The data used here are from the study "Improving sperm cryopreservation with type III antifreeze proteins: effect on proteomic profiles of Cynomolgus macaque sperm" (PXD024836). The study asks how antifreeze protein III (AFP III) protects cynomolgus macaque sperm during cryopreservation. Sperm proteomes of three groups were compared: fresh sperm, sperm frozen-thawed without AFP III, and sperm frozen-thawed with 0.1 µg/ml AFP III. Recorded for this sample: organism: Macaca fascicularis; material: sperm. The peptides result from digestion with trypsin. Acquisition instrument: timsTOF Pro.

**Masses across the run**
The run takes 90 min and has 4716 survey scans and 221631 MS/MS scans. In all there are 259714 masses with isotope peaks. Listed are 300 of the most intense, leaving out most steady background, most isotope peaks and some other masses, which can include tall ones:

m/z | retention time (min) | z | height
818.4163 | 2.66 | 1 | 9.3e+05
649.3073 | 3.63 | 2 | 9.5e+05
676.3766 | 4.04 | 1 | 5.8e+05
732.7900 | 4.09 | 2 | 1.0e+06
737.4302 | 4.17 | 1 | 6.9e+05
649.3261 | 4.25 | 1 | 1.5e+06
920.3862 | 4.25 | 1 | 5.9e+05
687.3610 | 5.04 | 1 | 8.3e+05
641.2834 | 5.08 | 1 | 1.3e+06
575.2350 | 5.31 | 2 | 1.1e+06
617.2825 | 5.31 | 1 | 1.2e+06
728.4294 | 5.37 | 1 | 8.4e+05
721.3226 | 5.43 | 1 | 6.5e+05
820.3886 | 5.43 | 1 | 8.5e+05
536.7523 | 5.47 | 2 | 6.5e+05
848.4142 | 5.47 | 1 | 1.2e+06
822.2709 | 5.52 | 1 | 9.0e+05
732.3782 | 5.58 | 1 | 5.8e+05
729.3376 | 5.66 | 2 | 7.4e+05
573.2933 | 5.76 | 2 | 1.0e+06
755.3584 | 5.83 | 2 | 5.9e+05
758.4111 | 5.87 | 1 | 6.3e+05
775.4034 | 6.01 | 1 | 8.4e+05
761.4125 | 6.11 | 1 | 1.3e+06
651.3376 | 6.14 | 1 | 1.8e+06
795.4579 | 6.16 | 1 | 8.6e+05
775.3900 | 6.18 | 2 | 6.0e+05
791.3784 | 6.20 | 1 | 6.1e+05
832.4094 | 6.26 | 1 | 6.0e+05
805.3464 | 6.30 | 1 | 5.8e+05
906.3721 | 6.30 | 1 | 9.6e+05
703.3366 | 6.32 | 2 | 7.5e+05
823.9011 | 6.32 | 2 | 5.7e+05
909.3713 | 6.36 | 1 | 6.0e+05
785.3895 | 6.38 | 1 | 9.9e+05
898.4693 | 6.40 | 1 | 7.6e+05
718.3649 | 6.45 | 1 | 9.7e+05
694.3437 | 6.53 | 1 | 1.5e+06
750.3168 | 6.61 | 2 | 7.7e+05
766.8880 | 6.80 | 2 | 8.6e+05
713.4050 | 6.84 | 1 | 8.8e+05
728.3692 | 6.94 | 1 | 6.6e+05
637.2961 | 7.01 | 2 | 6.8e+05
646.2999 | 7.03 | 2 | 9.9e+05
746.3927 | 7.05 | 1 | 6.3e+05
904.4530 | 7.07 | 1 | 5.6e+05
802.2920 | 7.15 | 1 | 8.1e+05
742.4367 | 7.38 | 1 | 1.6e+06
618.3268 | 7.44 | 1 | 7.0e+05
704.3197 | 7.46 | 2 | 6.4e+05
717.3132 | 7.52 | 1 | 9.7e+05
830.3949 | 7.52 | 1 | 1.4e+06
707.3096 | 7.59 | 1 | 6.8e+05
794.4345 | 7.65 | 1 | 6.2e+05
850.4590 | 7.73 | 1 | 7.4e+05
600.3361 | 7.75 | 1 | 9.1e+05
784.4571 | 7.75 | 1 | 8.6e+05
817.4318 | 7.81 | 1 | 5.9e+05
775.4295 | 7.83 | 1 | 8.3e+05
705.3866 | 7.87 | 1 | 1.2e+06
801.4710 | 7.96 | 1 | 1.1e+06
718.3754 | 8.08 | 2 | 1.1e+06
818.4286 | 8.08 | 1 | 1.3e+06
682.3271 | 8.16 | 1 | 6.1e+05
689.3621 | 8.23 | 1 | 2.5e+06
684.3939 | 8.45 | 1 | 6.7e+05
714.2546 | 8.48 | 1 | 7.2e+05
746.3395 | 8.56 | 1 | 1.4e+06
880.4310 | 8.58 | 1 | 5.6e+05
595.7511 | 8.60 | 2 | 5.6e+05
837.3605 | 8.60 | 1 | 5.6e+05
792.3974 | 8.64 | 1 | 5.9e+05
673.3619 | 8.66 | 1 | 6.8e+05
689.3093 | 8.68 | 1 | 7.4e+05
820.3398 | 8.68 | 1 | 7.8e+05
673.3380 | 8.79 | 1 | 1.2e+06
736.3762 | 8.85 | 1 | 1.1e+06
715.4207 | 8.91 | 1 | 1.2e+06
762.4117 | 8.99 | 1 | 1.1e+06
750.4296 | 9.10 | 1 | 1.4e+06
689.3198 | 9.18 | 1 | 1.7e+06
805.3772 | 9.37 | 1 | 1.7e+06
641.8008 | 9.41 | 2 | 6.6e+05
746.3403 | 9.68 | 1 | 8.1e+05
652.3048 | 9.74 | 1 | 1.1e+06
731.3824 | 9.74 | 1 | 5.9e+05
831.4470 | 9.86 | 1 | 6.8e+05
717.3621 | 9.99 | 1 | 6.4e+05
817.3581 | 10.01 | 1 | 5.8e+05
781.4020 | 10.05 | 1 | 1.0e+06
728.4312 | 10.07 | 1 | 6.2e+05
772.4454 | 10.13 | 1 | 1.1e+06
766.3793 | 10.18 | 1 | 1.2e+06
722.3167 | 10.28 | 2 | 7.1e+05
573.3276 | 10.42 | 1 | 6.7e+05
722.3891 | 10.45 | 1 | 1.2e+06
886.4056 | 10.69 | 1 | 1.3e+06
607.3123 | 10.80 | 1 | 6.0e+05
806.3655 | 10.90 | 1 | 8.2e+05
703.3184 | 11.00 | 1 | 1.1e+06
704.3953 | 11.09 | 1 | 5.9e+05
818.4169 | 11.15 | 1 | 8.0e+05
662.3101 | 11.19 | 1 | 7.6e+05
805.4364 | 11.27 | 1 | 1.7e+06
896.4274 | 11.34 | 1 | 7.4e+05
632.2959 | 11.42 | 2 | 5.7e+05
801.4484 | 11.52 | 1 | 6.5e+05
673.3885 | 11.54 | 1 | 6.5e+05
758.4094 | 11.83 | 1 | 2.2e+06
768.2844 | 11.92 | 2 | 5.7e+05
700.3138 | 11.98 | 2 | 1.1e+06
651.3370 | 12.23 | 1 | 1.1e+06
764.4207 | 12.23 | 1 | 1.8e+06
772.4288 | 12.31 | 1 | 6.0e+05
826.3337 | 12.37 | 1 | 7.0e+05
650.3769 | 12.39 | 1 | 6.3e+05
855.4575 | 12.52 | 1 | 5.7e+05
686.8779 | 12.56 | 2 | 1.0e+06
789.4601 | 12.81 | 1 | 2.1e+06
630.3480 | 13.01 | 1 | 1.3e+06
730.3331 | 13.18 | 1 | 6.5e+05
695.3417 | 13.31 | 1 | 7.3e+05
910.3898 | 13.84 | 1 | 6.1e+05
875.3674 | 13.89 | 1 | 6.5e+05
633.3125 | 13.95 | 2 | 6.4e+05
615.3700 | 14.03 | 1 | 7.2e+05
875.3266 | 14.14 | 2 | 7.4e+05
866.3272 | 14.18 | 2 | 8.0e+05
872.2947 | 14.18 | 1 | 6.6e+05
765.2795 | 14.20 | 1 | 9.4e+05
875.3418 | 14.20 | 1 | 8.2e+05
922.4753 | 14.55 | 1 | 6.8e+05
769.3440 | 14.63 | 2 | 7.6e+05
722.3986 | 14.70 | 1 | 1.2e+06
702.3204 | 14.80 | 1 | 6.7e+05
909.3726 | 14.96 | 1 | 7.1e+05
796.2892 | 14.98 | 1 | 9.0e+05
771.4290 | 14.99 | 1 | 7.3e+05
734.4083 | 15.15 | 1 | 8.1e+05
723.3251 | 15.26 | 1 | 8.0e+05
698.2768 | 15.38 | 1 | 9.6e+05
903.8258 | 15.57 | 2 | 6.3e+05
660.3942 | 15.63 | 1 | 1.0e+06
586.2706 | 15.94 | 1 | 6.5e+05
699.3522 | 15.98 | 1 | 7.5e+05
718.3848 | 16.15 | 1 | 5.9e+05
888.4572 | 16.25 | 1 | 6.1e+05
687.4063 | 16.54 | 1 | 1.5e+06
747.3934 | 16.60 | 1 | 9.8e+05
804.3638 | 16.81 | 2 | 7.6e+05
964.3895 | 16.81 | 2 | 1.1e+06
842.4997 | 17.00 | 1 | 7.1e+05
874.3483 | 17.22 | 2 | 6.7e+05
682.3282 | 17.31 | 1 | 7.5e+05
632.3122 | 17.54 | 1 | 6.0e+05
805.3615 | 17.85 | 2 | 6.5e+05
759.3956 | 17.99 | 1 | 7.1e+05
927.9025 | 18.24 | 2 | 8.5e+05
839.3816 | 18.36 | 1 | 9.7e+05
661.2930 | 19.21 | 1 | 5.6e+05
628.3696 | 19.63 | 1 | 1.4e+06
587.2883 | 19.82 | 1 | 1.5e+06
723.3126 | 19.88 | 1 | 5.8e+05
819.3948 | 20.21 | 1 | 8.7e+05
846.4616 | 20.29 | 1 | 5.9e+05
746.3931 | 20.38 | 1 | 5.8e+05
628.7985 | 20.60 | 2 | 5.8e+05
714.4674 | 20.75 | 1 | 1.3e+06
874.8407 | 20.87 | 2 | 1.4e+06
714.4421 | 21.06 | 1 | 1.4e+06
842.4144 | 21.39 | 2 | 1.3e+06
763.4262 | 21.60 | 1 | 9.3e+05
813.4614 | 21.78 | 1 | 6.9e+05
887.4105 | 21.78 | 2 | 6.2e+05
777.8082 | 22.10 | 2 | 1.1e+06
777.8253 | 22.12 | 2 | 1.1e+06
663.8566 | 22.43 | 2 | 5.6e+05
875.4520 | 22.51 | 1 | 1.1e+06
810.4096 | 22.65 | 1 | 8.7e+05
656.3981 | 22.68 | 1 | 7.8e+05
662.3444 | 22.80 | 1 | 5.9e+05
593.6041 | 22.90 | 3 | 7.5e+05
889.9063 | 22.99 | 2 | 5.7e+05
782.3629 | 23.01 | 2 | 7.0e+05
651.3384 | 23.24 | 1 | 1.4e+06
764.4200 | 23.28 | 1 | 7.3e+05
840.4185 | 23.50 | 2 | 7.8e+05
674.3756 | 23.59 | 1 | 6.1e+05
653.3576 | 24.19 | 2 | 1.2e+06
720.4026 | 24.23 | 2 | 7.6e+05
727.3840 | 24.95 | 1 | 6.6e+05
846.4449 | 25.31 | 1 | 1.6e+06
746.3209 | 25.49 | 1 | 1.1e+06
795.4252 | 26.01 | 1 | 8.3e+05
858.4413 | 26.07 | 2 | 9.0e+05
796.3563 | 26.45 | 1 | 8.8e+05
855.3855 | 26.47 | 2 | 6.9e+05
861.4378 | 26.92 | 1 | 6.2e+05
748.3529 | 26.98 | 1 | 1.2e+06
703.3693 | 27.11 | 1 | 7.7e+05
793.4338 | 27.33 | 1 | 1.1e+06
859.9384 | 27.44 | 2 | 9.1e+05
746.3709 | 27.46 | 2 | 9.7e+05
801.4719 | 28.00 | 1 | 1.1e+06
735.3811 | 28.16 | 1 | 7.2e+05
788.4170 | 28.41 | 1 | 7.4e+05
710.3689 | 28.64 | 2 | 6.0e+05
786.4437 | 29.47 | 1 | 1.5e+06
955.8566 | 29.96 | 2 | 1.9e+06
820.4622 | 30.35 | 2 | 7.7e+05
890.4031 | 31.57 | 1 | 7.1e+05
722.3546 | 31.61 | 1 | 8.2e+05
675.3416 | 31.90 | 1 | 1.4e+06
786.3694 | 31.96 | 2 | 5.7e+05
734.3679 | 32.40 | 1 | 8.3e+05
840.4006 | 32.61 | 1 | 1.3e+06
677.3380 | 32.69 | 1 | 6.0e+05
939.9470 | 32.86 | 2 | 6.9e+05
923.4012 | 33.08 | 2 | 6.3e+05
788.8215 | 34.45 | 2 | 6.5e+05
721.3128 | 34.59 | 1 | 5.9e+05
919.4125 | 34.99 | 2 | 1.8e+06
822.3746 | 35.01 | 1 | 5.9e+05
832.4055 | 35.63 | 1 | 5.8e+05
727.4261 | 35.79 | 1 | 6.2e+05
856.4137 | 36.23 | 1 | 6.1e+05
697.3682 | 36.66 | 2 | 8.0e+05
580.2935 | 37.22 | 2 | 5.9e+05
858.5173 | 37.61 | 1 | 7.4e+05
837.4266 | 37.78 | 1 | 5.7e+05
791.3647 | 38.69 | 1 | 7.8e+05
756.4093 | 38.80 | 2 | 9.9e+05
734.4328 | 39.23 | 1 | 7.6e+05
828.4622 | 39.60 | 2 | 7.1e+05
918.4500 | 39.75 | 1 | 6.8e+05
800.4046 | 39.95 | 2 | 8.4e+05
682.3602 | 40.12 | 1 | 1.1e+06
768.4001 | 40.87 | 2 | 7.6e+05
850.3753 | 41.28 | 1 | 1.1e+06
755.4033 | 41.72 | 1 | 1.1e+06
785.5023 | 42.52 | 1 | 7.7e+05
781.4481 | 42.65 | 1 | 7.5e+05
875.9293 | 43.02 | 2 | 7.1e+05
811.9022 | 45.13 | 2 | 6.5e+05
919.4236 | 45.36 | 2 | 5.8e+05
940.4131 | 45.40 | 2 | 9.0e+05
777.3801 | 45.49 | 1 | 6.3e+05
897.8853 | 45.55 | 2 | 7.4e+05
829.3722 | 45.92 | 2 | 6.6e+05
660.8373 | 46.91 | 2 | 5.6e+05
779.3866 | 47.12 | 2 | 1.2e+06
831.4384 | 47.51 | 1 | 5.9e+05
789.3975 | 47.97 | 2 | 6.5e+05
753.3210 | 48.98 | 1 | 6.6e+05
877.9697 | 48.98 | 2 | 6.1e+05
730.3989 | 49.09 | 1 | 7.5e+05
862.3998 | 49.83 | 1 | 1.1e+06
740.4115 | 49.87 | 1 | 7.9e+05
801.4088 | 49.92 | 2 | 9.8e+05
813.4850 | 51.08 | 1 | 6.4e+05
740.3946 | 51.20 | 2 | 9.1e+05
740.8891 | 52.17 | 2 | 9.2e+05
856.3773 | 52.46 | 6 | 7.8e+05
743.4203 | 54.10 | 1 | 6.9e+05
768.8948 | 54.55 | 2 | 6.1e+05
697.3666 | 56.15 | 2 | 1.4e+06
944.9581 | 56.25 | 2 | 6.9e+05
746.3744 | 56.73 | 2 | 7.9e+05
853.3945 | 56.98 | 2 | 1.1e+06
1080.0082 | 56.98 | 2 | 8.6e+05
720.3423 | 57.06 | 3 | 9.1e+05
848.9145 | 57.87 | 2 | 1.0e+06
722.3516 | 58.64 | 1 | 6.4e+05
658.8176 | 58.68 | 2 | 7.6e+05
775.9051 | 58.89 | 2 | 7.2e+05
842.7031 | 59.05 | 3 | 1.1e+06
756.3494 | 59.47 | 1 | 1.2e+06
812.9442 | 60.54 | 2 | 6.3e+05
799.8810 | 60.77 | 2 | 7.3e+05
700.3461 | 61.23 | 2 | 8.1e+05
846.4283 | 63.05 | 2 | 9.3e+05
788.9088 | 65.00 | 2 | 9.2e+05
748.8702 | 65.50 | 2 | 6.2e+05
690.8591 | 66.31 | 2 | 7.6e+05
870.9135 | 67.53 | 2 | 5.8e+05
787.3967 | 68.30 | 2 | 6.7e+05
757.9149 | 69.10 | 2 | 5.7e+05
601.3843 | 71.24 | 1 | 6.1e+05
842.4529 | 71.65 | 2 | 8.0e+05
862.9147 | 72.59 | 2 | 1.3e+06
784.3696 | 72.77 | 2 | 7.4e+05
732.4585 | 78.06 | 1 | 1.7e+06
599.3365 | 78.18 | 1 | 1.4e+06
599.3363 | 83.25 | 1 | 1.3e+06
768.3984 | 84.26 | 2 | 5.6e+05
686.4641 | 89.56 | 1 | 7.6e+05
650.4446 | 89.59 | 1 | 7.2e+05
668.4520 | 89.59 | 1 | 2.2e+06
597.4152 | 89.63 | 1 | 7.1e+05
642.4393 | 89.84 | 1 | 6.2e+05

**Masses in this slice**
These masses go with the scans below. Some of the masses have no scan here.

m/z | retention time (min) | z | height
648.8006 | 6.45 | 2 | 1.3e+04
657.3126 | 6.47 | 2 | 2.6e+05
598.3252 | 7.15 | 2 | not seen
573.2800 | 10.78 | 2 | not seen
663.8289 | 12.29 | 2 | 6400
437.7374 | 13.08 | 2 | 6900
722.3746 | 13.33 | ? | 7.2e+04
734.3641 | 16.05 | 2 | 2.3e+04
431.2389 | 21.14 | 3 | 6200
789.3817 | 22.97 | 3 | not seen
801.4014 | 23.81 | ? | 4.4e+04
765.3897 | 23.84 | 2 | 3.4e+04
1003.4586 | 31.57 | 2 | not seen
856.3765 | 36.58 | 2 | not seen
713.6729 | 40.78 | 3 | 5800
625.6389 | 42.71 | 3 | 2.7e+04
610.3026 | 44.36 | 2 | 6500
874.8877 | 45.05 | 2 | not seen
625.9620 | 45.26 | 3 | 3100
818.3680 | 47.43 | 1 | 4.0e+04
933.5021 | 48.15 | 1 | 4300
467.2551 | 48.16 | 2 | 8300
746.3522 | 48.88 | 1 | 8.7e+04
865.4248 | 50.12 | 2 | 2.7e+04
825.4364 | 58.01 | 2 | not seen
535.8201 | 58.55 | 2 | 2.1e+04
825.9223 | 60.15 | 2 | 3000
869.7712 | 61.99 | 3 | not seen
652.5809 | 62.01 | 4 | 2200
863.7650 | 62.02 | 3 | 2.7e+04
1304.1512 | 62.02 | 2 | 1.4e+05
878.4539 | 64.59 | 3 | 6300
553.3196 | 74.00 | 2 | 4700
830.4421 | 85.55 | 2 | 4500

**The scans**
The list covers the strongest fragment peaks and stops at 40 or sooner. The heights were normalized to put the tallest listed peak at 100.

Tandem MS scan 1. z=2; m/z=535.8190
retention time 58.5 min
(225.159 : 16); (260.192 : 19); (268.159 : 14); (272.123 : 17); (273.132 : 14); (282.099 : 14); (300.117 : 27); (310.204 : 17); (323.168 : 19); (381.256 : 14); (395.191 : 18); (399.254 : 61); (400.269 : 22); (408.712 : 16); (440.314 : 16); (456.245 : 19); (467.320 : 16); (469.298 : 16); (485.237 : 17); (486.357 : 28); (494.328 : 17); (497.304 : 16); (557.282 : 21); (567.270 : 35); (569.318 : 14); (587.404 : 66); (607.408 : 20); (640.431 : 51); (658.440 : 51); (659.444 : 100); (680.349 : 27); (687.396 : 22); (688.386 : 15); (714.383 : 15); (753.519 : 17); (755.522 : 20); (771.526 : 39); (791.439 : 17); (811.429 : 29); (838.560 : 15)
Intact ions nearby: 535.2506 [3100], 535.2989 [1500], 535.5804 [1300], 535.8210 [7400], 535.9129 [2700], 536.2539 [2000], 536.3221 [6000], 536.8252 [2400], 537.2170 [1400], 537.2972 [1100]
Matches:
* DT(-h2o)TIATILLK 0.25
* DTT(-h2o)IATILLK 0.25
* D(-h2o)TTIATILLK 0.20
* D(-h2o)TTLATILLK 0.20
Peak assignments (top candidate): 587.40 = y5, 399.25 = internal IATI, 640.43 = y6-H2O, 658.44 = y6, 771.53 = y7, 567.27 = b6-H2O, 486.36 = y4, 300.12 = b3, 680.35 = b7-H2O, 260.19 = y2, 395.19 = b4-H2O, 272.12 = a3, 753.52 = y7-H2O, 469.30 = y9-H2O^2, 282.10 = b3-H2O

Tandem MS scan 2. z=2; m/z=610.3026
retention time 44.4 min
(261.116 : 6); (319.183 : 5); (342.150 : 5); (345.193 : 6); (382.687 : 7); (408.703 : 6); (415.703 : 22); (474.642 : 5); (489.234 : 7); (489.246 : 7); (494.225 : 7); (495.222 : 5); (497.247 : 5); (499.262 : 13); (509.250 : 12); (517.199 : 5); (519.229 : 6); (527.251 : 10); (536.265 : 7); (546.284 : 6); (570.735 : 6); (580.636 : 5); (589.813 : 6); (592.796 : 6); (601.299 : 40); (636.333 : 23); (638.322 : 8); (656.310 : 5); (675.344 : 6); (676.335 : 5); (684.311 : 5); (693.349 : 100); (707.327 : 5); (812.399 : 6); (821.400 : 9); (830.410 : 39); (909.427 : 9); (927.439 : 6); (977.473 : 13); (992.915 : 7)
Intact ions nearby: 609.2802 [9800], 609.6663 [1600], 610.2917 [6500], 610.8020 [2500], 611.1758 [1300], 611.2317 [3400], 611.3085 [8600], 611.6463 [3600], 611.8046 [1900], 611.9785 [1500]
Matches:
* ELFHGPTGSFK 0.85
Peak assignments: 693.35 = y7, 601.30 = precursor-H2O^2, 830.41 = y8, 636.33 = y6, 415.70 = y8^2, 499.26 = a4, 977.47 = y9, 509.25 = b4-H2O, 527.25 = b4, 821.40 = b8-H2O, 382.69 = b7-H2O^2, 489.25 = y9^2, 812.40 = y8-H2O, 675.34 = y7-H2O, 342.15 = internal FHG, 676.34 = y7-NH3

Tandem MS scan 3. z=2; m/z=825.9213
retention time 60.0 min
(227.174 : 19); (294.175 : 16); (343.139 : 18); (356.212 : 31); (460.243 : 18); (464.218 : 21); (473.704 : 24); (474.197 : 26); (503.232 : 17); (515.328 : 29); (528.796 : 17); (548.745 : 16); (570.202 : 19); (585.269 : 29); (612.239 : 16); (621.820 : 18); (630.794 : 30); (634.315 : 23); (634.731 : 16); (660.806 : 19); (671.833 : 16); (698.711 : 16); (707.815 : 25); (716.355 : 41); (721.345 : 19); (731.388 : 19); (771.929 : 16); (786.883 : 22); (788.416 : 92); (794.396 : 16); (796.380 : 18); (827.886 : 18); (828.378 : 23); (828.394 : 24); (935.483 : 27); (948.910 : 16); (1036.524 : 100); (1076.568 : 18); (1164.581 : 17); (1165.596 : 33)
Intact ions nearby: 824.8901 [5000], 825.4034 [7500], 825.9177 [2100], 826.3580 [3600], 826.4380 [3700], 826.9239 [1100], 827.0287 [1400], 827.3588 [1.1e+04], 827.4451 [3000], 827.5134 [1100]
Matches:
* LLEMQTFGTN(deam)NLLR 0.85
* LLEMQTFGTNN(deam)LLR 0.10
The doubt is over which residue is modified.
Peak assignments (top candidate): 1036.52 = y9, 788.42 = y7, 716.36 = b6, 356.21 = b3, 515.33 = y4, 935.48 = y8, 227.17 = b2, 731.39 = y6, 1164.58 = y10

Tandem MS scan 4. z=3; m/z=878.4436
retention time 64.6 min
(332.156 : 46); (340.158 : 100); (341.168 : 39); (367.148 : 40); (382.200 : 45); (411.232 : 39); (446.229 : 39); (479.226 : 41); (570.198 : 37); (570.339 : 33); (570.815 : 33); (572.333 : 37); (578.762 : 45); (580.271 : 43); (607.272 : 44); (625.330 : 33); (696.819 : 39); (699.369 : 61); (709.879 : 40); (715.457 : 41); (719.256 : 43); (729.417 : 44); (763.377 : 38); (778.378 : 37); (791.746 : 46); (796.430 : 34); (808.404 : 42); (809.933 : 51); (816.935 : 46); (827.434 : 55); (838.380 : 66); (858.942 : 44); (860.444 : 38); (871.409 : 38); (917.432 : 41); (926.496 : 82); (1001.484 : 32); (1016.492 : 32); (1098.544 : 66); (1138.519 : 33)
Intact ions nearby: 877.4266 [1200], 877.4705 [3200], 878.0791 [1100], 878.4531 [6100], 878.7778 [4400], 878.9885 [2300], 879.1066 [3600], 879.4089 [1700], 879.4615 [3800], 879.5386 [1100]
Matches:
* (+26)-AGGAGVPAFYTPTGYGTLVQEGGAPIR 0.35
Peak assignments: 340.16 = b5, 926.50 = y9, 699.37 = y7, 827.43 = y8, 858.94 = y17^2, 580.27 = internal PAFYT, 479.23 = internal PAFY, 917.43 = b10, 570.34 = y6, 570.82 = y11^2

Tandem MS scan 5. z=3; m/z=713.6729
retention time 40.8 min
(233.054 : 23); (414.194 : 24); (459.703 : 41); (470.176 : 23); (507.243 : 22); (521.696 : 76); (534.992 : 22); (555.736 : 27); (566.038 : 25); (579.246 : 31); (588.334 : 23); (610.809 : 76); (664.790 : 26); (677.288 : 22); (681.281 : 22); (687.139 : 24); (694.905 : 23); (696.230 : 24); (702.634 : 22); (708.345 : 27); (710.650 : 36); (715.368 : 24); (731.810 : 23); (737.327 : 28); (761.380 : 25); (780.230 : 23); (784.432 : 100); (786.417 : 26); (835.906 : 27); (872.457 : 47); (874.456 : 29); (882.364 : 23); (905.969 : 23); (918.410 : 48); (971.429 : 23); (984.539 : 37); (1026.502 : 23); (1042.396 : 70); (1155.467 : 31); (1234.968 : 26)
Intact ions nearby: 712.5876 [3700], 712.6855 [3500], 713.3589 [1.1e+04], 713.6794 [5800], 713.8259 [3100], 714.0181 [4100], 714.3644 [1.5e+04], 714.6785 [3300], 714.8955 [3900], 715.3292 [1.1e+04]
Matches:
* FQHPEENC(cam)LLSPPVMVNK 0.60
Peak assignments: 784.43 = y7, 521.70 = b8^2, 1042.40 = b8, 984.54 = y9, 1155.47 = b9, 882.36 = b7

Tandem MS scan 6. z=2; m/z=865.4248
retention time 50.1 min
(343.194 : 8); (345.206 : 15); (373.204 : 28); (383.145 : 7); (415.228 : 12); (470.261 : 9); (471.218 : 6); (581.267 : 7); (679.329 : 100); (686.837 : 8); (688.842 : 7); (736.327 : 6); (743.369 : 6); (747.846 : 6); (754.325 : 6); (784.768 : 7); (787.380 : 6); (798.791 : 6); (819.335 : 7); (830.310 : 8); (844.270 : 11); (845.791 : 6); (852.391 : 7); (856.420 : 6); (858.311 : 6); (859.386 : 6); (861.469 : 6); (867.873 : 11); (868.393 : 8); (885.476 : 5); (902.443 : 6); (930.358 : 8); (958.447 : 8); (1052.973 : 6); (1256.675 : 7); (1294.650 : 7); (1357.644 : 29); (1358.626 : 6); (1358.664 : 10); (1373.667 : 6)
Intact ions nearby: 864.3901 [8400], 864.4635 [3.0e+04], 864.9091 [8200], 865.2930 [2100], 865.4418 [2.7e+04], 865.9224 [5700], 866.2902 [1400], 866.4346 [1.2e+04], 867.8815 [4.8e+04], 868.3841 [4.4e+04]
Matches:
* TTGIPPDSSLVTYELH 0.45
Peak assignments: 679.33 = y12^2, 1357.64 = y12, 373.20 = b4, 470.26 = b5, 856.42 = b9, 743.37 = y6-H2O

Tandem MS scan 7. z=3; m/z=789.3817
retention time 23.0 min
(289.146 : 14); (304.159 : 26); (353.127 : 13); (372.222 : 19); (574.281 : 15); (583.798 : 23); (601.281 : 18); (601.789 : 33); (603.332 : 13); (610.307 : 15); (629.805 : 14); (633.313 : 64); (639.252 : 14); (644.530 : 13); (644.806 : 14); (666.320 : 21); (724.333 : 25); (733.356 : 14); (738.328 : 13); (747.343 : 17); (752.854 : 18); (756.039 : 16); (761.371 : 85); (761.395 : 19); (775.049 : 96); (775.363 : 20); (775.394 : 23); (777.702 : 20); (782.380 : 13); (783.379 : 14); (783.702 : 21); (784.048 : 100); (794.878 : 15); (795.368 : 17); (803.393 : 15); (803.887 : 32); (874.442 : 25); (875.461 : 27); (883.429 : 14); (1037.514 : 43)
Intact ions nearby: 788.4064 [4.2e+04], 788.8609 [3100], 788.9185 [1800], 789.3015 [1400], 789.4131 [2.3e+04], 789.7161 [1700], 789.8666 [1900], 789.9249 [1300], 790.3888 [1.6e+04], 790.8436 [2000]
Matches: unassigned

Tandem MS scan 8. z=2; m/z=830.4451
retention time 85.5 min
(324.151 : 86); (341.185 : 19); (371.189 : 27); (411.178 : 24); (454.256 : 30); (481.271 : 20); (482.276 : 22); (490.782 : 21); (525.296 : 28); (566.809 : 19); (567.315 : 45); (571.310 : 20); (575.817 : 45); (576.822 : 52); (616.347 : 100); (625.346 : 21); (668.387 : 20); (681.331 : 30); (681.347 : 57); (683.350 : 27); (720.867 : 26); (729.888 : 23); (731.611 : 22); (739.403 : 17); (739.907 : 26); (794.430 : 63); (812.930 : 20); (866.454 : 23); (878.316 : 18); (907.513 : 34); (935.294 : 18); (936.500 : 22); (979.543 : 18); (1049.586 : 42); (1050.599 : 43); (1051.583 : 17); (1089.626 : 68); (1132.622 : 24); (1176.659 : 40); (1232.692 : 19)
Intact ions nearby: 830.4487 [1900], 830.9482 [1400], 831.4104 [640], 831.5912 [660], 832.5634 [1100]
Matches:
* LAGPAAAELLAATVSTGF 0.90
Peak assignments: 324.15 = y3, 794.43 = b9, 681.35 = b8, 1049.59 = b12, 907.51 = b10, 1132.62 = b13-H2O, 411.18 = y4, 866.45 = y9, 481.27 = b6

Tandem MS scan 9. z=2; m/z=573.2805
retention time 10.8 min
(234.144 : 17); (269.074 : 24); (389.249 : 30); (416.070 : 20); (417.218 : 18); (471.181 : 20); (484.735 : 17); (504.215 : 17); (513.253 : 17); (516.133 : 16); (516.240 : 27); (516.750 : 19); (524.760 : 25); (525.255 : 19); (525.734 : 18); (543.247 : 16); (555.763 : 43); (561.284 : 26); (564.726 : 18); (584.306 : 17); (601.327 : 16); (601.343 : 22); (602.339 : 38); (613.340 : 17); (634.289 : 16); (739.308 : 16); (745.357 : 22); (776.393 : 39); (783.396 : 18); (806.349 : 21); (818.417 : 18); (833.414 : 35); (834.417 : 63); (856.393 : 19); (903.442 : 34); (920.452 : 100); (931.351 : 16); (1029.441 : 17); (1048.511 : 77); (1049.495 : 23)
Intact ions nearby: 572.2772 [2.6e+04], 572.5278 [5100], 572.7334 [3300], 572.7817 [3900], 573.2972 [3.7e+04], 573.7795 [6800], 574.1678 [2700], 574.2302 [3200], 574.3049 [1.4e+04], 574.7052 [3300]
Matches:
* PQSGYSHLTR 0.99
Peak assignments: 920.45 = y8, 1048.51 = y9, 776.39 = y6, 833.41 = y7, 389.25 = y3, 516.24 = y9-NH3^2, 524.76 = y9^2, 417.22 = y7^2, 613.34 = y5, 739.31 = b7-H2O

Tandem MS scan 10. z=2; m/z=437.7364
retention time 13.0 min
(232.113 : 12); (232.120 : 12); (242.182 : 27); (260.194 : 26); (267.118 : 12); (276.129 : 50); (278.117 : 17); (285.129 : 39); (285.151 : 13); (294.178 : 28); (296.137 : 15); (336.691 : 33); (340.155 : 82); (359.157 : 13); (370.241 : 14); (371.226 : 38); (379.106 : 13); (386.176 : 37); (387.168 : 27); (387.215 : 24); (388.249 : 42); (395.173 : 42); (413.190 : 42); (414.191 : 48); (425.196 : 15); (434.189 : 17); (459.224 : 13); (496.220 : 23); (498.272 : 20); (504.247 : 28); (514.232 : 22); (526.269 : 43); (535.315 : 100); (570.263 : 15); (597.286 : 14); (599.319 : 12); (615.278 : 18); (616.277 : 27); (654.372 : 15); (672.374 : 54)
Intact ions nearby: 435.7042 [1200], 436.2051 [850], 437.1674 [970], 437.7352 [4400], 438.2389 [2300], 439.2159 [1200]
Matches:
* TTHFQLK 0.98
Peak assignments: 535.32 = y4, 340.16 = b3, 672.37 = y5, 526.27 = internal HFQL, 413.19 = internal HFQ, 388.25 = y3, 371.23 = y3-NH3, 386.18 = internal THF, 336.69 = y5^2, 242.18 = y2-H2O, 260.19 = y2, 387.22 = y6^2, 514.23 = internal THFQ, 615.28 = b5, 370.24 = y3-H2O

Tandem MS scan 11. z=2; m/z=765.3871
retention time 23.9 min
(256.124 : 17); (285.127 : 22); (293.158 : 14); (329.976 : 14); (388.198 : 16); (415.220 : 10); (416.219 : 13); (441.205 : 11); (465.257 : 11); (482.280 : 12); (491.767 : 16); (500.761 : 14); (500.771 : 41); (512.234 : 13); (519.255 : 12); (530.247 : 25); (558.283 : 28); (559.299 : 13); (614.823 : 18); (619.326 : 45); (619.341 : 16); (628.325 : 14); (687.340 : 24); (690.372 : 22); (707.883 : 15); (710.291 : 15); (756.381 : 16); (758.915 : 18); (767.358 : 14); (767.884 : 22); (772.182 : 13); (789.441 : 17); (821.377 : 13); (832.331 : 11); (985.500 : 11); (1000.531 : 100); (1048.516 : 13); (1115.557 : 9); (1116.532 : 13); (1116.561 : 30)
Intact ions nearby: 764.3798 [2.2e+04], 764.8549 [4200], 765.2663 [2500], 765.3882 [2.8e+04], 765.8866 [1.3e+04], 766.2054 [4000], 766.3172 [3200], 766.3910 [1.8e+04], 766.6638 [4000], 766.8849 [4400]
Matches:
* DSVLDPNVAHHLGR 0.99
Peak assignments: 1000.53 = y9, 500.77 = y9^2, 558.28 = y10^2, 530.25 = b5, 690.37 = y6, 614.82 = y11^2, 789.44 = y7, 619.34 = y5, 756.38 = precursor-H2O^2, 707.88 = y13^2, 512.23 = b5-H2O, 1048.52 = b10, 482.28 = y4, 465.26 = y4-NH3, 415.22 = b4, 1115.56 = y10

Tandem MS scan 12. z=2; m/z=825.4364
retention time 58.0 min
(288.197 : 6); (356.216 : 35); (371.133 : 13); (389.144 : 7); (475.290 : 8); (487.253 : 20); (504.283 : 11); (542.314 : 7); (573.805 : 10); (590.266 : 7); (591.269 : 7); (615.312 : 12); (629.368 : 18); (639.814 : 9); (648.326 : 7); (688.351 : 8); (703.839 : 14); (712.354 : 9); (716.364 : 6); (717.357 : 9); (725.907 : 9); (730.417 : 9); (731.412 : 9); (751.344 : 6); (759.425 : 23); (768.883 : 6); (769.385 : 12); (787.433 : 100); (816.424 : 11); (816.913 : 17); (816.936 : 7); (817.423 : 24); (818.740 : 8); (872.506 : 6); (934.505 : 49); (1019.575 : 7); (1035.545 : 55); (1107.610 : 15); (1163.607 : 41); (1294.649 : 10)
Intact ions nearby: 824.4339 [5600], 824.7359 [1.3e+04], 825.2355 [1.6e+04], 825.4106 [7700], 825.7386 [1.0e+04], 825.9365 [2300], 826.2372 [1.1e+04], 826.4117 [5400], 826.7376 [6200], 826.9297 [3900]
Relative to scan 3, the neutral mass is about 0.97 Da lighter. The peaks in common include that scan's b3 and b6. Moved by the same mass: that scan's y6 to 730.42, y7 to 787.43, y8 to 934.51, y9 to 1035.55, y10 to 1163.61.
Matches:
* LLEMQTFGTNNLLR 0.90
Peak assignments: 787.43 = y7, 1035.55 = y9, 934.51 = y8, 1163.61 = y10, 356.22 = b3, 487.25 = b4, 629.37 = y5, 816.91 = precursor-NH3^2, 703.84 = y12-NH3^2, 371.13 = internal EMQ-H2O, 615.31 = b5, 816.42 = precursor-H2O^2, 1294.65 = y11, 712.35 = y12^2, 730.42 = y6, 389.14 = internal EMQ, 768.88 = y13^2, 288.20 = y2, 716.36 = b6

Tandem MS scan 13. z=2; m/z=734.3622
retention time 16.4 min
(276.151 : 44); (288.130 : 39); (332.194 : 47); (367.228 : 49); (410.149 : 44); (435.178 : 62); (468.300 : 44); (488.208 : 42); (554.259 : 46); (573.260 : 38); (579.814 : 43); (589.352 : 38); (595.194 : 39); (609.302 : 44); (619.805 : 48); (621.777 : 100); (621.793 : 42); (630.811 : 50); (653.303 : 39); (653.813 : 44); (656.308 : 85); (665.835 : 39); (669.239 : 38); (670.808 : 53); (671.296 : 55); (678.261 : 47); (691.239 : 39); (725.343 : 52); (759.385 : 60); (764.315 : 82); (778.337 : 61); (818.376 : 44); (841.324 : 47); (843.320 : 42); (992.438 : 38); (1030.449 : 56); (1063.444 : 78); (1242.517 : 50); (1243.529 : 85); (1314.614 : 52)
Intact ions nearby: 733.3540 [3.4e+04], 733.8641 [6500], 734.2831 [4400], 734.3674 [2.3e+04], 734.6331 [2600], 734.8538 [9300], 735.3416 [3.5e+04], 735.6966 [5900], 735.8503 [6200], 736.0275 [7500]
Matches:
* HGLLGPSEEC(cam)QLK 0.60
* DPVYDRYRDIR 0.10
More than one sequence is compatible with the scan.
Peak assignments (top candidate): 1030.45 = y9-NH3, 665.84 = y12^2

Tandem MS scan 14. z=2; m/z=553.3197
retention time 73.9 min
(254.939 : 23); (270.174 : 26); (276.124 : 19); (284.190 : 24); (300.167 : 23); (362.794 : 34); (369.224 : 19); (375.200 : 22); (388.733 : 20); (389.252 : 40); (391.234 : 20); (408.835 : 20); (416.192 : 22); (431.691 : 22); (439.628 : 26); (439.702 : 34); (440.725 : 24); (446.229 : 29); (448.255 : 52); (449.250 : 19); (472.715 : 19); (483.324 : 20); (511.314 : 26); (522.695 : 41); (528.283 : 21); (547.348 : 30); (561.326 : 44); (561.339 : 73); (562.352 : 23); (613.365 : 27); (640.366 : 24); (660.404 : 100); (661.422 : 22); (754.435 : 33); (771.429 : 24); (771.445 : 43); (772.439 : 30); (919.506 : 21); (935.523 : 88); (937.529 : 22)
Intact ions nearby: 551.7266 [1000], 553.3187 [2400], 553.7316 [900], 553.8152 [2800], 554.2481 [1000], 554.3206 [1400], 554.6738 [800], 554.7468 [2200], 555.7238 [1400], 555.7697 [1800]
Matches:
* GIFQVLGLMK 0.99
Peak assignments: 660.40 = y6, 935.52 = y8, 561.34 = y5, 448.26 = y4, 771.45 = y7-NH3, 300.17 = b3-H2O, 375.20 = internal FQV, 528.28 = b5-NH3, 391.23 = y3

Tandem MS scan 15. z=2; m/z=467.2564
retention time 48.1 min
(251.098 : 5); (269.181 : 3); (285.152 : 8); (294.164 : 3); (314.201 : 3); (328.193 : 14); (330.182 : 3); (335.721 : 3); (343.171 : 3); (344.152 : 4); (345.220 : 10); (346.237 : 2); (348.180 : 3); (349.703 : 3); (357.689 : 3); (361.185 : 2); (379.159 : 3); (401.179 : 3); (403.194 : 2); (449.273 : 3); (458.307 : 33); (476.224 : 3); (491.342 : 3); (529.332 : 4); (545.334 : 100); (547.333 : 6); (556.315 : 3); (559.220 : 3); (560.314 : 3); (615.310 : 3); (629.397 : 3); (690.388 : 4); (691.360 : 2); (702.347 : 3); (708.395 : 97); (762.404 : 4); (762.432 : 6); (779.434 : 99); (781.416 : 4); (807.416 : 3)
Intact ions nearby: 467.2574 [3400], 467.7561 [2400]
Matches:
* GPAYSILGR 0.99
Peak assignments: 545.33 = y5, 779.43 = y7, 708.40 = y6, 458.31 = y4, 328.19 = y3-NH3, 345.22 = y3, 251.10 = internal YS, 762.40 = y7-NH3, 690.39 = y6-H2O

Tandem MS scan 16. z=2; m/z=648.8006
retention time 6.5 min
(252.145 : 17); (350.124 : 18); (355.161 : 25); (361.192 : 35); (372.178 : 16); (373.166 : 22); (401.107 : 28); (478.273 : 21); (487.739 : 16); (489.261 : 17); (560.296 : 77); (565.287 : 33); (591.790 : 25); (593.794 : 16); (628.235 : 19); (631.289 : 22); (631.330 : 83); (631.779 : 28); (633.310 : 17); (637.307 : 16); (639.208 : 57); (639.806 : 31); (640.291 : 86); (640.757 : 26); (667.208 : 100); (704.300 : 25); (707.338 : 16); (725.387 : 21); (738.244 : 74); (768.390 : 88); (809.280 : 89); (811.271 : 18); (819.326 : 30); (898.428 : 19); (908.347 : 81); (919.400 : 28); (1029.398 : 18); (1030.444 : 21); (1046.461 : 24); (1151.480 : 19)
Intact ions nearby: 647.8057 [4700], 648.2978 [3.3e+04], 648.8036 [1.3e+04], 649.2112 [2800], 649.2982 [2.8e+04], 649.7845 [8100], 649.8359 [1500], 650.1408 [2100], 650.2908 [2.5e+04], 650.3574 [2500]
Matches:
* HLQVDGGMTN(-nh3)NK 0.20
* HLQVDGGMTNN(-nh3)K 0.20
The doubt is over which residue is modified.
Peak assignments (top candidate): 640.29 = precursor-NH3^2, 361.19 = b3-H2O, 639.81 = precursor-H2O^2, 819.33 = y8, 704.30 = y7, 1046.46 = y10, 478.27 = b4, 633.31 = b6-NH3, 707.34 = b7

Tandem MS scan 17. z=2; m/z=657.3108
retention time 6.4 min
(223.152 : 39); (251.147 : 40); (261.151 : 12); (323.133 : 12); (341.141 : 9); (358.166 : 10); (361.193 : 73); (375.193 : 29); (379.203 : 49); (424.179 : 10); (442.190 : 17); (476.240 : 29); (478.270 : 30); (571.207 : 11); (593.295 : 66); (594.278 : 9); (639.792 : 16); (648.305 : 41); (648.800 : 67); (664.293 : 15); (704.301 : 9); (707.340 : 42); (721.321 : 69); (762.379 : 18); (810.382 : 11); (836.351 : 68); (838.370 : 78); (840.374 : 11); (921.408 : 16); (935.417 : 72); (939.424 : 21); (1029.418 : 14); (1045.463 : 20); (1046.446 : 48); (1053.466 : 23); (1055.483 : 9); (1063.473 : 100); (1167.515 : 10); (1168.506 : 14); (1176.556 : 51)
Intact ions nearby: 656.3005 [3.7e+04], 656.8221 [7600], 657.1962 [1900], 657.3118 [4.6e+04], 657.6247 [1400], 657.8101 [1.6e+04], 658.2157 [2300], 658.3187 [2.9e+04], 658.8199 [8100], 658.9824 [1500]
Matches:
* HLQVDGGMTNNK 0.99
Peak assignments: 1063.47 = y10, 838.37 = b8, 361.19 = b3-H2O, 935.42 = y9, 721.32 = y7, 836.35 = y8, 648.80 = precursor-NH3^2, 593.30 = b5, 1176.56 = y11, 379.20 = b3, 1046.45 = y10-NH3, 707.34 = b7, 648.31 = precursor-H2O^2, 251.15 = b2, 223.15 = a2, 478.27 = b4, 375.19 = y3, 476.24 = y4, 1053.47 = b10, 939.42 = b9, 1045.46 = y10-H2O, 921.41 = b9-H2O, 664.29 = y6, 261.15 = y2, 810.38 = a8, 358.17 = y3-NH3, 1167.52 = b11, 704.30 = y7-NH3

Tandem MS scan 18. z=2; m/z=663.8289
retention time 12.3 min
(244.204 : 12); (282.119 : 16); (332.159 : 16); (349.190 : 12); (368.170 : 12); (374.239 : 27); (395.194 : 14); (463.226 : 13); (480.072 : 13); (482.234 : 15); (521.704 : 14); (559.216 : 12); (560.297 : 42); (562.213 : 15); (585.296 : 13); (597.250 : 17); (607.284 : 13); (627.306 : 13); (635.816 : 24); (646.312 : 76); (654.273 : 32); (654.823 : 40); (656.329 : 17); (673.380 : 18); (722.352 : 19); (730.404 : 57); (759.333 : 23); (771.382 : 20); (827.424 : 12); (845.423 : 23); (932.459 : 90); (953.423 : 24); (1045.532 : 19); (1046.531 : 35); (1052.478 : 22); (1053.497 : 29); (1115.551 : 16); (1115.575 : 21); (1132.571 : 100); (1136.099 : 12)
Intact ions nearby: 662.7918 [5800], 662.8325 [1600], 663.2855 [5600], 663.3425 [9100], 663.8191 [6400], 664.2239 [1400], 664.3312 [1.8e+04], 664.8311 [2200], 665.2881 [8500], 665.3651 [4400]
Matches:
* GHSLSDGLGEVQK 0.99
Peak assignments: 1132.57 = y11, 932.46 = y9, 730.40 = y7, 560.30 = y5, 654.82 = precursor-H2O^2, 654.27 = b7, 374.24 = y3, 953.42 = b10, 845.42 = y8, 1052.48 = b11, 1045.53 = y10, 673.38 = y6, 597.25 = b6, 282.12 = b3, 1115.55 = y11-NH3, 482.23 = b5, 395.19 = b4, 827.42 = y8-H2O

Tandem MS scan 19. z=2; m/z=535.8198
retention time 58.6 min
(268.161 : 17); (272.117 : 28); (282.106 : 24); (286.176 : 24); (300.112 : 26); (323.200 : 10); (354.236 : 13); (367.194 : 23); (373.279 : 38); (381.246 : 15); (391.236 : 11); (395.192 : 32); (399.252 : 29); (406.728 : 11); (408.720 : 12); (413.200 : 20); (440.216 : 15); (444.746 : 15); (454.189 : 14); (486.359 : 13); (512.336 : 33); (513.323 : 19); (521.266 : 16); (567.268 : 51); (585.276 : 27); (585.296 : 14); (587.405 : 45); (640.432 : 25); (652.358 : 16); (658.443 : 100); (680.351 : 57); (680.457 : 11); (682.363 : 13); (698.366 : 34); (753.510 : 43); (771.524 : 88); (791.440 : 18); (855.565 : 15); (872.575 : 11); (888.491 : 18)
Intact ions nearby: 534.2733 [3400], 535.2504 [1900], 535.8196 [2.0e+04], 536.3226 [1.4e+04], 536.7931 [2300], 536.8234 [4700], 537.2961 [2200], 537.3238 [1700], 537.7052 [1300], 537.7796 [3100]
Matches:
* DT(-h2o)TIATILLK 0.35
* D(-h2o)TTIATILLK 0.25
* D(-h2o)TTLATILLK 0.25
Peak assignments (top candidate): 658.44 = y6, 771.52 = y7, 680.35 = b7-H2O, 567.27 = b6-H2O, 587.41 = y5, 753.51 = y7-H2O, 373.28 = y3, 698.37 = b7, 395.19 = b4-H2O, 272.12 = a3, 585.28 = b6, 300.11 = b3, 640.43 = y6-H2O, 282.11 = b3-H2O, 286.18 = internal TIA, 413.20 = b4, 268.16 = internal TIA-H2O, 486.36 = y4, 872.58 = y8

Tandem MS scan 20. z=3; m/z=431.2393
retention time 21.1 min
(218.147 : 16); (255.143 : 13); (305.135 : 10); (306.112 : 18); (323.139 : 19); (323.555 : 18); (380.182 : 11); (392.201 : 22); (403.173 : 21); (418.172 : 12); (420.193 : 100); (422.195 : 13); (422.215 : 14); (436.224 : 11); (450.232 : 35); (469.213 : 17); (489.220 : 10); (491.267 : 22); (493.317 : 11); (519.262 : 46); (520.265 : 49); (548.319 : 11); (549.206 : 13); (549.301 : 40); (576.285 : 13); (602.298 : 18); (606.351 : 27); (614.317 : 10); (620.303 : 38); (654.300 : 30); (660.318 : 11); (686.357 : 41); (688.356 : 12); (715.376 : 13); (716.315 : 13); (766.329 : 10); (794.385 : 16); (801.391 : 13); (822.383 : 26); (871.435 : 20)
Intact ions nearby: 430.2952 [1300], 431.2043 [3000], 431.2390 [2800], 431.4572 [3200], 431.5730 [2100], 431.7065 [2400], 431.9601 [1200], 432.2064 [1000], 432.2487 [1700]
Matches:
* PLLPANHVTMAK 0.80
Peak assignments: 420.19 = internal PANH, 519.26 = internal PANHV, 686.36 = y6, 549.30 = y5, 450.23 = y4, 606.35 = b6, 871.44 = y8, 218.15 = y2, 436.22 = y8^2

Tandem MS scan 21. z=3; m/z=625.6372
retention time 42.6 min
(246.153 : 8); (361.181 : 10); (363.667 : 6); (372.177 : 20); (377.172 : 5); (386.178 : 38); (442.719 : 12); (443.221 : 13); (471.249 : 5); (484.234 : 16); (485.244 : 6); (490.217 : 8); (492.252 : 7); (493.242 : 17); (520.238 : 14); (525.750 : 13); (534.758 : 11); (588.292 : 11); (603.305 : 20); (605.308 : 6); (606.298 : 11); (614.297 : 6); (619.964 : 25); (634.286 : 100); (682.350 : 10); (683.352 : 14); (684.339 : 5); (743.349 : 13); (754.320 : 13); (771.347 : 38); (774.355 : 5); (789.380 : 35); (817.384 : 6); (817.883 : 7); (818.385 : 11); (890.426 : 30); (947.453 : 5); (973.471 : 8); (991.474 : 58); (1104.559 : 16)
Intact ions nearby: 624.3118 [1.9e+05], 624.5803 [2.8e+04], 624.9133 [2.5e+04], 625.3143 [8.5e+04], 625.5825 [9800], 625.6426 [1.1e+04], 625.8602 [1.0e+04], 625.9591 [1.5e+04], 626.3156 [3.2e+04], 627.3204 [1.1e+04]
Matches:
* RDTFNHLTTWLEDAR 0.99
Peak assignments: 634.29 = b5, 991.47 = y8, 771.35 = b6, 386.18 = b6^2, 789.38 = y6, 890.43 = y7, 619.96 = precursor-NH3^3, 603.31 = y5, 493.24 = b8^2, 484.23 = b8-H2O^2, 1104.56 = y9, 743.35 = y12-NH3^2, 443.22 = b7^2 M+1, 754.32 = b6-NH3, 442.72 = b7^2, 534.76 = b9-H2O^2, 606.30 = a5, 361.18 = y3, 490.22 = y4, 246.15 = y2, 973.47 = y8-H2O, 377.17 = b6-H2O^2, 684.34 = b11-H2O^2

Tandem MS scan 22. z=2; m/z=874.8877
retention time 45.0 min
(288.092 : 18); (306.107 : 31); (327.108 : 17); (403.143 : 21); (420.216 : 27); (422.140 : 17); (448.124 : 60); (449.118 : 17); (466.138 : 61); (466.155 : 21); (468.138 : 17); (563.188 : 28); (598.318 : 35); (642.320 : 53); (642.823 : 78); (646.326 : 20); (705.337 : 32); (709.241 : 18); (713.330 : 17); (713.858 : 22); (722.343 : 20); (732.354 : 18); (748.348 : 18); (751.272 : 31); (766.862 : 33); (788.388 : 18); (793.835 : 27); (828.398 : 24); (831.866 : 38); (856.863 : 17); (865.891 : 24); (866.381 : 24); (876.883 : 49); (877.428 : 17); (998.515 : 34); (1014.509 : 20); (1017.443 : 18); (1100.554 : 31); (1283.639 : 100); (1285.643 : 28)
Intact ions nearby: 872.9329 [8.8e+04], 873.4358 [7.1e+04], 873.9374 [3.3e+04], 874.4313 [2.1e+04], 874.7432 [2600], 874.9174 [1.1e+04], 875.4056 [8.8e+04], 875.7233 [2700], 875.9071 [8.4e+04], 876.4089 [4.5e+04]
Matches:
* SMSC(cam)PSTGLTEDILTH 0.85
Peak assignments: 1283.64 = y12, 642.82 = y12^2 M+1, 466.14 = b4, 448.12 = b4-H2O, 642.32 = y12^2, 598.32 = y5, 998.52 = y9, 751.27 = b7, 306.11 = b3, 563.19 = b5, 866.38 = precursor-NH3^2, 828.40 = y7, 865.89 = precursor-H2O^2, 722.34 = y13^2, 713.33 = y13-H2O^2

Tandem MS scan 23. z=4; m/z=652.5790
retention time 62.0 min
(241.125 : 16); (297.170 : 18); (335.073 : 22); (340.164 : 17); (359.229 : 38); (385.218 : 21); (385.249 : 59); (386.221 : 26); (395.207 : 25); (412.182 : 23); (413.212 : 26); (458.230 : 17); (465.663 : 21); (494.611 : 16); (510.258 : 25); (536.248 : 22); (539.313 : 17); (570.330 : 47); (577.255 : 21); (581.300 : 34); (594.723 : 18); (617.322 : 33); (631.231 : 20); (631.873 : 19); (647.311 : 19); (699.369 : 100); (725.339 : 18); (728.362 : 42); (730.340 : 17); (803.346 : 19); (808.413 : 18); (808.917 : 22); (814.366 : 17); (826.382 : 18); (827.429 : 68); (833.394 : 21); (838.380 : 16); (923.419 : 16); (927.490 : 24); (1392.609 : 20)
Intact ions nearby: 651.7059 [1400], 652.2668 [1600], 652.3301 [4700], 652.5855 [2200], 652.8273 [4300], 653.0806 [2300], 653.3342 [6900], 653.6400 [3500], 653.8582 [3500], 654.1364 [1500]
Matches:
* AGGAGVPAFYTPTGYGTLVQEGGAPIR 0.90
Peak assignments: 699.37 = y7, 827.43 = y8, 385.25 = y3, 570.33 = y6, 728.36 = b9, 581.30 = b8, 413.21 = b6, 395.21 = b6-H2O, 510.26 = b7, 412.18 = internal FYT, 808.92 = y16^2 M+1, 577.26 = internal PTGYGT, 808.41 = y16^2

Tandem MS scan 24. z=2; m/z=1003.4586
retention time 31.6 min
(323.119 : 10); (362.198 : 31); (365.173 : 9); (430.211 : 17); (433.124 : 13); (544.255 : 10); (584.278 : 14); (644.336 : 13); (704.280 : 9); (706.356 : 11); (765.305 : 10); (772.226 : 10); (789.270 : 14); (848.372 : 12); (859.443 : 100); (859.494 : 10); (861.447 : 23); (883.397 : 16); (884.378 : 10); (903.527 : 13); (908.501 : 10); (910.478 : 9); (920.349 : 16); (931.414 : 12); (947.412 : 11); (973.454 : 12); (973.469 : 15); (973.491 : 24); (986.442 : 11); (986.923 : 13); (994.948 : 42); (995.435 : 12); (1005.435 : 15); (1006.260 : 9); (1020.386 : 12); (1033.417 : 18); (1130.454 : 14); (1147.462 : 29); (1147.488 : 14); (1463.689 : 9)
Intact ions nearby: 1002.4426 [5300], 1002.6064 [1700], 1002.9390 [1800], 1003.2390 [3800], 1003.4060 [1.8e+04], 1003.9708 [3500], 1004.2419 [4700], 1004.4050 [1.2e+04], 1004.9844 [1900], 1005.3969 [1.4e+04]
Matches:
* LQGMNC(cam)SELNPGTEIQSK 0.90
Peak assignments: 859.44 = y8, 994.95 = precursor-NH3^2, 362.20 = y3, 973.49 = y9, 430.21 = b4, 920.35 = b8, 1130.45 = b10-NH3, 1147.49 = b10, 544.26 = b5, 704.28 = b6

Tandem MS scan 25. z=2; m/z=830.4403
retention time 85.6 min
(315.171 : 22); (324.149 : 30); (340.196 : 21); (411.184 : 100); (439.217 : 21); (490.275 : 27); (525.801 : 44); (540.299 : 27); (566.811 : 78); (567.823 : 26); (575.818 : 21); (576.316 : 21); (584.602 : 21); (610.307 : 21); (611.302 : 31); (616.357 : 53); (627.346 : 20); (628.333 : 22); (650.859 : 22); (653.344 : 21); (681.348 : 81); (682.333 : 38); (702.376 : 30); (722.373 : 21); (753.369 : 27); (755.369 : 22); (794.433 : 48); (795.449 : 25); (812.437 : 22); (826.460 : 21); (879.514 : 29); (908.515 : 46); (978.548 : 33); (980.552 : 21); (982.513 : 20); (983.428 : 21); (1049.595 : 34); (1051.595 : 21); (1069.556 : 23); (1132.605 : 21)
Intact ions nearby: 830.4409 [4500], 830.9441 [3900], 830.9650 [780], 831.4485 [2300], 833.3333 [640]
The same precursor as scan 8 and at about the same time. Recurring here: scan 8's b8, b9, b12, y3 and y4.
Matches:
* LAGPAAAELLAATVSTGF 0.90
Peak assignments: 411.18 = y4, 681.35 = b8, 794.43 = b9, 682.33 = y7, 1049.60 = b12, 978.55 = b11, 611.30 = y6, 324.15 = y3, 753.37 = y8, 1132.61 = b13-H2O

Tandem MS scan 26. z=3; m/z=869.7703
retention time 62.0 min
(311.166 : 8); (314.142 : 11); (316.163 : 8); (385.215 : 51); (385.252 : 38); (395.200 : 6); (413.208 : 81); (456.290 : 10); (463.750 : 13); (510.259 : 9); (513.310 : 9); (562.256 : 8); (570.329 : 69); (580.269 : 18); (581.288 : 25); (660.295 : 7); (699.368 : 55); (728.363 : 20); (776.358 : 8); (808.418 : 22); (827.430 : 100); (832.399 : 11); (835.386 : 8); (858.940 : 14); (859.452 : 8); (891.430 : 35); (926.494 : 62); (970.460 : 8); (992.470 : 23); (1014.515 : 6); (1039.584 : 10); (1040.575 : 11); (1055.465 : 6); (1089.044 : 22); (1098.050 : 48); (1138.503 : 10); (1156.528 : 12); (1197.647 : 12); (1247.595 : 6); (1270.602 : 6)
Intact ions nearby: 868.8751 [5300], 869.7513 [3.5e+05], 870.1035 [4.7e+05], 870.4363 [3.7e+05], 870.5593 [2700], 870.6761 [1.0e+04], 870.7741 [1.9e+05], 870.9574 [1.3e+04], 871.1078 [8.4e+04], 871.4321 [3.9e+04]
Same neutral mass as scan 23, at another charge and at about the same time. The peaks in common include scan 23's b6, b7, b9, y3, y6, y7, y8 and y16^2.
Matches:
* AGGAGVPAFYTPTGYGTLVQEGGAPIR 0.99
Peak assignments: 827.43 = y8, 413.21 = b6, 570.33 = y6, 926.49 = y9, 699.37 = y7, 385.22 = a6, 1098.05 = y21^2, 385.25 = y3, 891.43 = b10, 992.47 = b11, 808.42 = y16^2, 1089.04 = y21-H2O^2, 728.36 = b9, 580.27 = internal PAFYT, 858.94 = y17^2, 463.75 = y9^2, 1197.65 = y12, 314.14 = b5, 1039.58 = y10, 456.29 = y4, 510.26 = b7, 513.31 = y5, 316.16 = internal PAF, 395.20 = b6-H2O, 1247.60 = b14

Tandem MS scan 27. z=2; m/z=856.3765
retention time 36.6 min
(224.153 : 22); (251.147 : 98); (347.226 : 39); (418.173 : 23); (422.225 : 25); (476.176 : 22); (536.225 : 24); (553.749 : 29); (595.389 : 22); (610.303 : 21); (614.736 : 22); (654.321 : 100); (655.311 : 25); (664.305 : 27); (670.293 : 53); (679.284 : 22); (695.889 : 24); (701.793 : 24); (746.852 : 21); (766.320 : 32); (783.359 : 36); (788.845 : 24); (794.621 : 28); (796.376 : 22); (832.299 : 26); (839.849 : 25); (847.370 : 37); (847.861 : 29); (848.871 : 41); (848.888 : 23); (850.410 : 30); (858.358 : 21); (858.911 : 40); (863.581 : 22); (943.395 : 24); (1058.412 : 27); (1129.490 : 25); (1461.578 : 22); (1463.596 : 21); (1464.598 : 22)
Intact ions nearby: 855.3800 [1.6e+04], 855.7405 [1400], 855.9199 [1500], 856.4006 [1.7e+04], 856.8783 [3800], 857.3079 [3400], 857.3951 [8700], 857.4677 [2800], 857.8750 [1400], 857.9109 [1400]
Matches:
* HLSTC(cam)ALC(cam)DFC(cam)SLK 0.90
Peak assignments: 654.32 = y5, 251.15 = b2, 670.29 = b6, 347.23 = y3, 847.37 = precursor-H2O^2, 847.86 = precursor-NH3^2, 1058.41 = b9, 943.40 = b8, 679.28 = y11-NH3^2

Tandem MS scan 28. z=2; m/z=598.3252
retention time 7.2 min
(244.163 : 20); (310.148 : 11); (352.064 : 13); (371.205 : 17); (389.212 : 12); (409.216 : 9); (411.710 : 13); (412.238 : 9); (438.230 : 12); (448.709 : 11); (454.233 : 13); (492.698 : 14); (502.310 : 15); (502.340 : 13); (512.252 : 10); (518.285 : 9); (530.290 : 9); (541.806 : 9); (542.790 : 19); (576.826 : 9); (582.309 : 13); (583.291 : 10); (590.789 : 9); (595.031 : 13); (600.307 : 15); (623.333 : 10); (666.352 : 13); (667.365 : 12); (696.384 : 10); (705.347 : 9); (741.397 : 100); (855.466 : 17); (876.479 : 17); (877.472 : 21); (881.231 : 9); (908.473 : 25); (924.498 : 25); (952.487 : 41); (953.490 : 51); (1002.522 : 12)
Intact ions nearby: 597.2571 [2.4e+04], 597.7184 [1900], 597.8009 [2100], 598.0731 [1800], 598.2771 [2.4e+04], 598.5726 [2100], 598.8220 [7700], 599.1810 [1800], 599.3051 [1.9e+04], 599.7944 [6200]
Matches:
* YRPIPNPNPK 0.60
Peak assignments: 741.40 = b6, 952.49 = b8, 924.50 = a8, 244.16 = y2, 876.48 = y8, 371.21 = b6^2, 666.35 = y6, 438.23 = y4-NH3

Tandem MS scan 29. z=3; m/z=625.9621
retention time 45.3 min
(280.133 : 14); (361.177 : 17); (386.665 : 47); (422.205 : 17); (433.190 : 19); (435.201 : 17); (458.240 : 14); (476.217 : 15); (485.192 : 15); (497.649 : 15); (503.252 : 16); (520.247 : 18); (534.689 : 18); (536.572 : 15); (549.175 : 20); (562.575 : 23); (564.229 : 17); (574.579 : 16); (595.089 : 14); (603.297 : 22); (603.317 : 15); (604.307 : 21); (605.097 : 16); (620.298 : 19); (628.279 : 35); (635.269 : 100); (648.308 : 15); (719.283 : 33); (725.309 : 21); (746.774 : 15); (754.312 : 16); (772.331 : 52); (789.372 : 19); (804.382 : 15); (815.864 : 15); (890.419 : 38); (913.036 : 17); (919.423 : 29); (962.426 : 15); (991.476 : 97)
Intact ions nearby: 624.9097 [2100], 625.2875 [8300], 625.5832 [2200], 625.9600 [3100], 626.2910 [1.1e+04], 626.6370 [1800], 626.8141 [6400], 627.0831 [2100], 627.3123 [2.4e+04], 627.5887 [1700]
Compared with scan 21, this peptide measures about 0.97 Da heavier. Shared peaks include scan 21's y3, y5, y6, y7 and y8. Shifted by that mass, divided by the ion's charge: that scan's b5 to 635.27, b6 to 772.33, b6^2 to 386.67.
Matches:
* RDTFN(deam)HLTTWLEDAR 0.98
Peak assignments: 635.27 = b5, 991.48 = y8, 772.33 = b6, 386.67 = b6^2, 890.42 = y7, 628.28 = b10-H2O^2, 789.37 = y6, 620.30 = precursor-NH3^3, 520.25 = b4, 361.18 = y3, 754.31 = b6-H2O, 815.86 = b13^2, 603.32 = y5

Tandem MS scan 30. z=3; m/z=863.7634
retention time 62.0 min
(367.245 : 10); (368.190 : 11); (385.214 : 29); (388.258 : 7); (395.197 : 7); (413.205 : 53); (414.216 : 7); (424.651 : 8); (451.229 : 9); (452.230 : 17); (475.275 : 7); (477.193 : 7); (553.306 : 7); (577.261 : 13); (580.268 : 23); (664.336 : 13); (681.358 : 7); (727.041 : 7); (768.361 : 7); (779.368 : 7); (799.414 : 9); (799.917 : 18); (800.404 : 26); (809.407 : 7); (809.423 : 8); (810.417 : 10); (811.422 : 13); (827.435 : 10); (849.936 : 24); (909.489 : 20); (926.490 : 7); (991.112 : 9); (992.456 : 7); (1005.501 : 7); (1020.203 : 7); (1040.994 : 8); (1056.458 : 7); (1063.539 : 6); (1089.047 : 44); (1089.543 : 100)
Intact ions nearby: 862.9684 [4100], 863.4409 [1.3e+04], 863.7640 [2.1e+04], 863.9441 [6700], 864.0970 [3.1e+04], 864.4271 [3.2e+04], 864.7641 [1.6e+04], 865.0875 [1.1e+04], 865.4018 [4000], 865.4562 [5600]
Matches:
* AGGAGVPAFYTPTGYGT(-h2o)LVQEGGAPIR 0.20
* AGGAGVPAFYTPT(-h2o)GYGTLVQEGGAPIR 0.20
The doubt is over which residue is modified.
Peak assignments (top candidate): 1089.54 = b12, 413.21 = b6, 1089.05 = y21^2, 385.21 = a6, 849.94 = y17^2, 580.27 = internal PAFYT, 909.49 = y9-NH3, 367.25 = y3-H2O, 810.42 = y8-NH3, 827.44 = y8, 799.41 = y16^2, 809.42 = y8-H2O, 681.36 = y7-H2O, 553.31 = y6-NH3, 926.49 = y9, 395.20 = b6-H2O, 414.22 = y8^2

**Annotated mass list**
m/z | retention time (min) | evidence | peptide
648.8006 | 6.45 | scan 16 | HLQVDGGMTN(-nh3)NK (only a guess)
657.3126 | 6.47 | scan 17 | HLQVDGGMTNNK
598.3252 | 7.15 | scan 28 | YRPIPNPNPK (uncertain)
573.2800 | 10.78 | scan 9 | PQSGYSHLTR
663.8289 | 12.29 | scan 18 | GHSLSDGLGEVQK
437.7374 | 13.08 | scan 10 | TTHFQLK
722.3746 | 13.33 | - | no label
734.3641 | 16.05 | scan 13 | HGLLGPSEEC(cam)QLK (uncertain)
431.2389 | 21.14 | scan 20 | PLLPANHVTMAK (uncertain)
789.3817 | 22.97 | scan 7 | no label
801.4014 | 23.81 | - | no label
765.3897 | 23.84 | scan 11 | DSVLDPNVAHHLGR
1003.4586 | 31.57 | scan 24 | LQGMNC(cam)SELNPGTEIQSK
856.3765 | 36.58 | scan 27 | HLSTC(cam)ALC(cam)DFC(cam)SLK
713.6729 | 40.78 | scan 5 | FQHPEENC(cam)LLSPPVMVNK (uncertain)
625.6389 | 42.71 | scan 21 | RDTFNHLTTWLEDAR
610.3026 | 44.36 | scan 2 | ELFHGPTGSFK
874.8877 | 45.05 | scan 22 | SMSC(cam)PSTGLTEDILTH
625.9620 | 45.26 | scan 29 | RDTFN(deam)HLTTWLEDAR
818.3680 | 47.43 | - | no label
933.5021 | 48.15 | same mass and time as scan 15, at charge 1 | GPAYSILGR
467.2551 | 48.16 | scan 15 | GPAYSILGR
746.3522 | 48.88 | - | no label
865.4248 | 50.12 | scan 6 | TTGIPPDSSLVTYELH (only a guess)
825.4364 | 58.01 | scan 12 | LLEMQTFGTNNLLR
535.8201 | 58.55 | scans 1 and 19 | DT(-h2o)TIATILLK (site uncertain)
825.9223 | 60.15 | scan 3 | LLEMQTFGTN(deam)NLLR (site uncertain)
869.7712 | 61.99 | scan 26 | AGGAGVPAFYTPTGYGTLVQEGGAPIR
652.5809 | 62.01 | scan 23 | AGGAGVPAFYTPTGYGTLVQEGGAPIR
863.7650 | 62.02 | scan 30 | AGGAGVPAFYTPTGYGT(-h2o)LVQEGGAPIR (only a guess)
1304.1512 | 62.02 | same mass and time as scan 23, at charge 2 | AGGAGVPAFYTPTGYGTLVQEGGAPIR
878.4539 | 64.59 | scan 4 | (+26)-AGGAGVPAFYTPTGYGTLVQEGGAPIR (only a guess)
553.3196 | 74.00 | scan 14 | GIFQVLGLMK
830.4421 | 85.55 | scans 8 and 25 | LAGPAAAELLAATVSTGF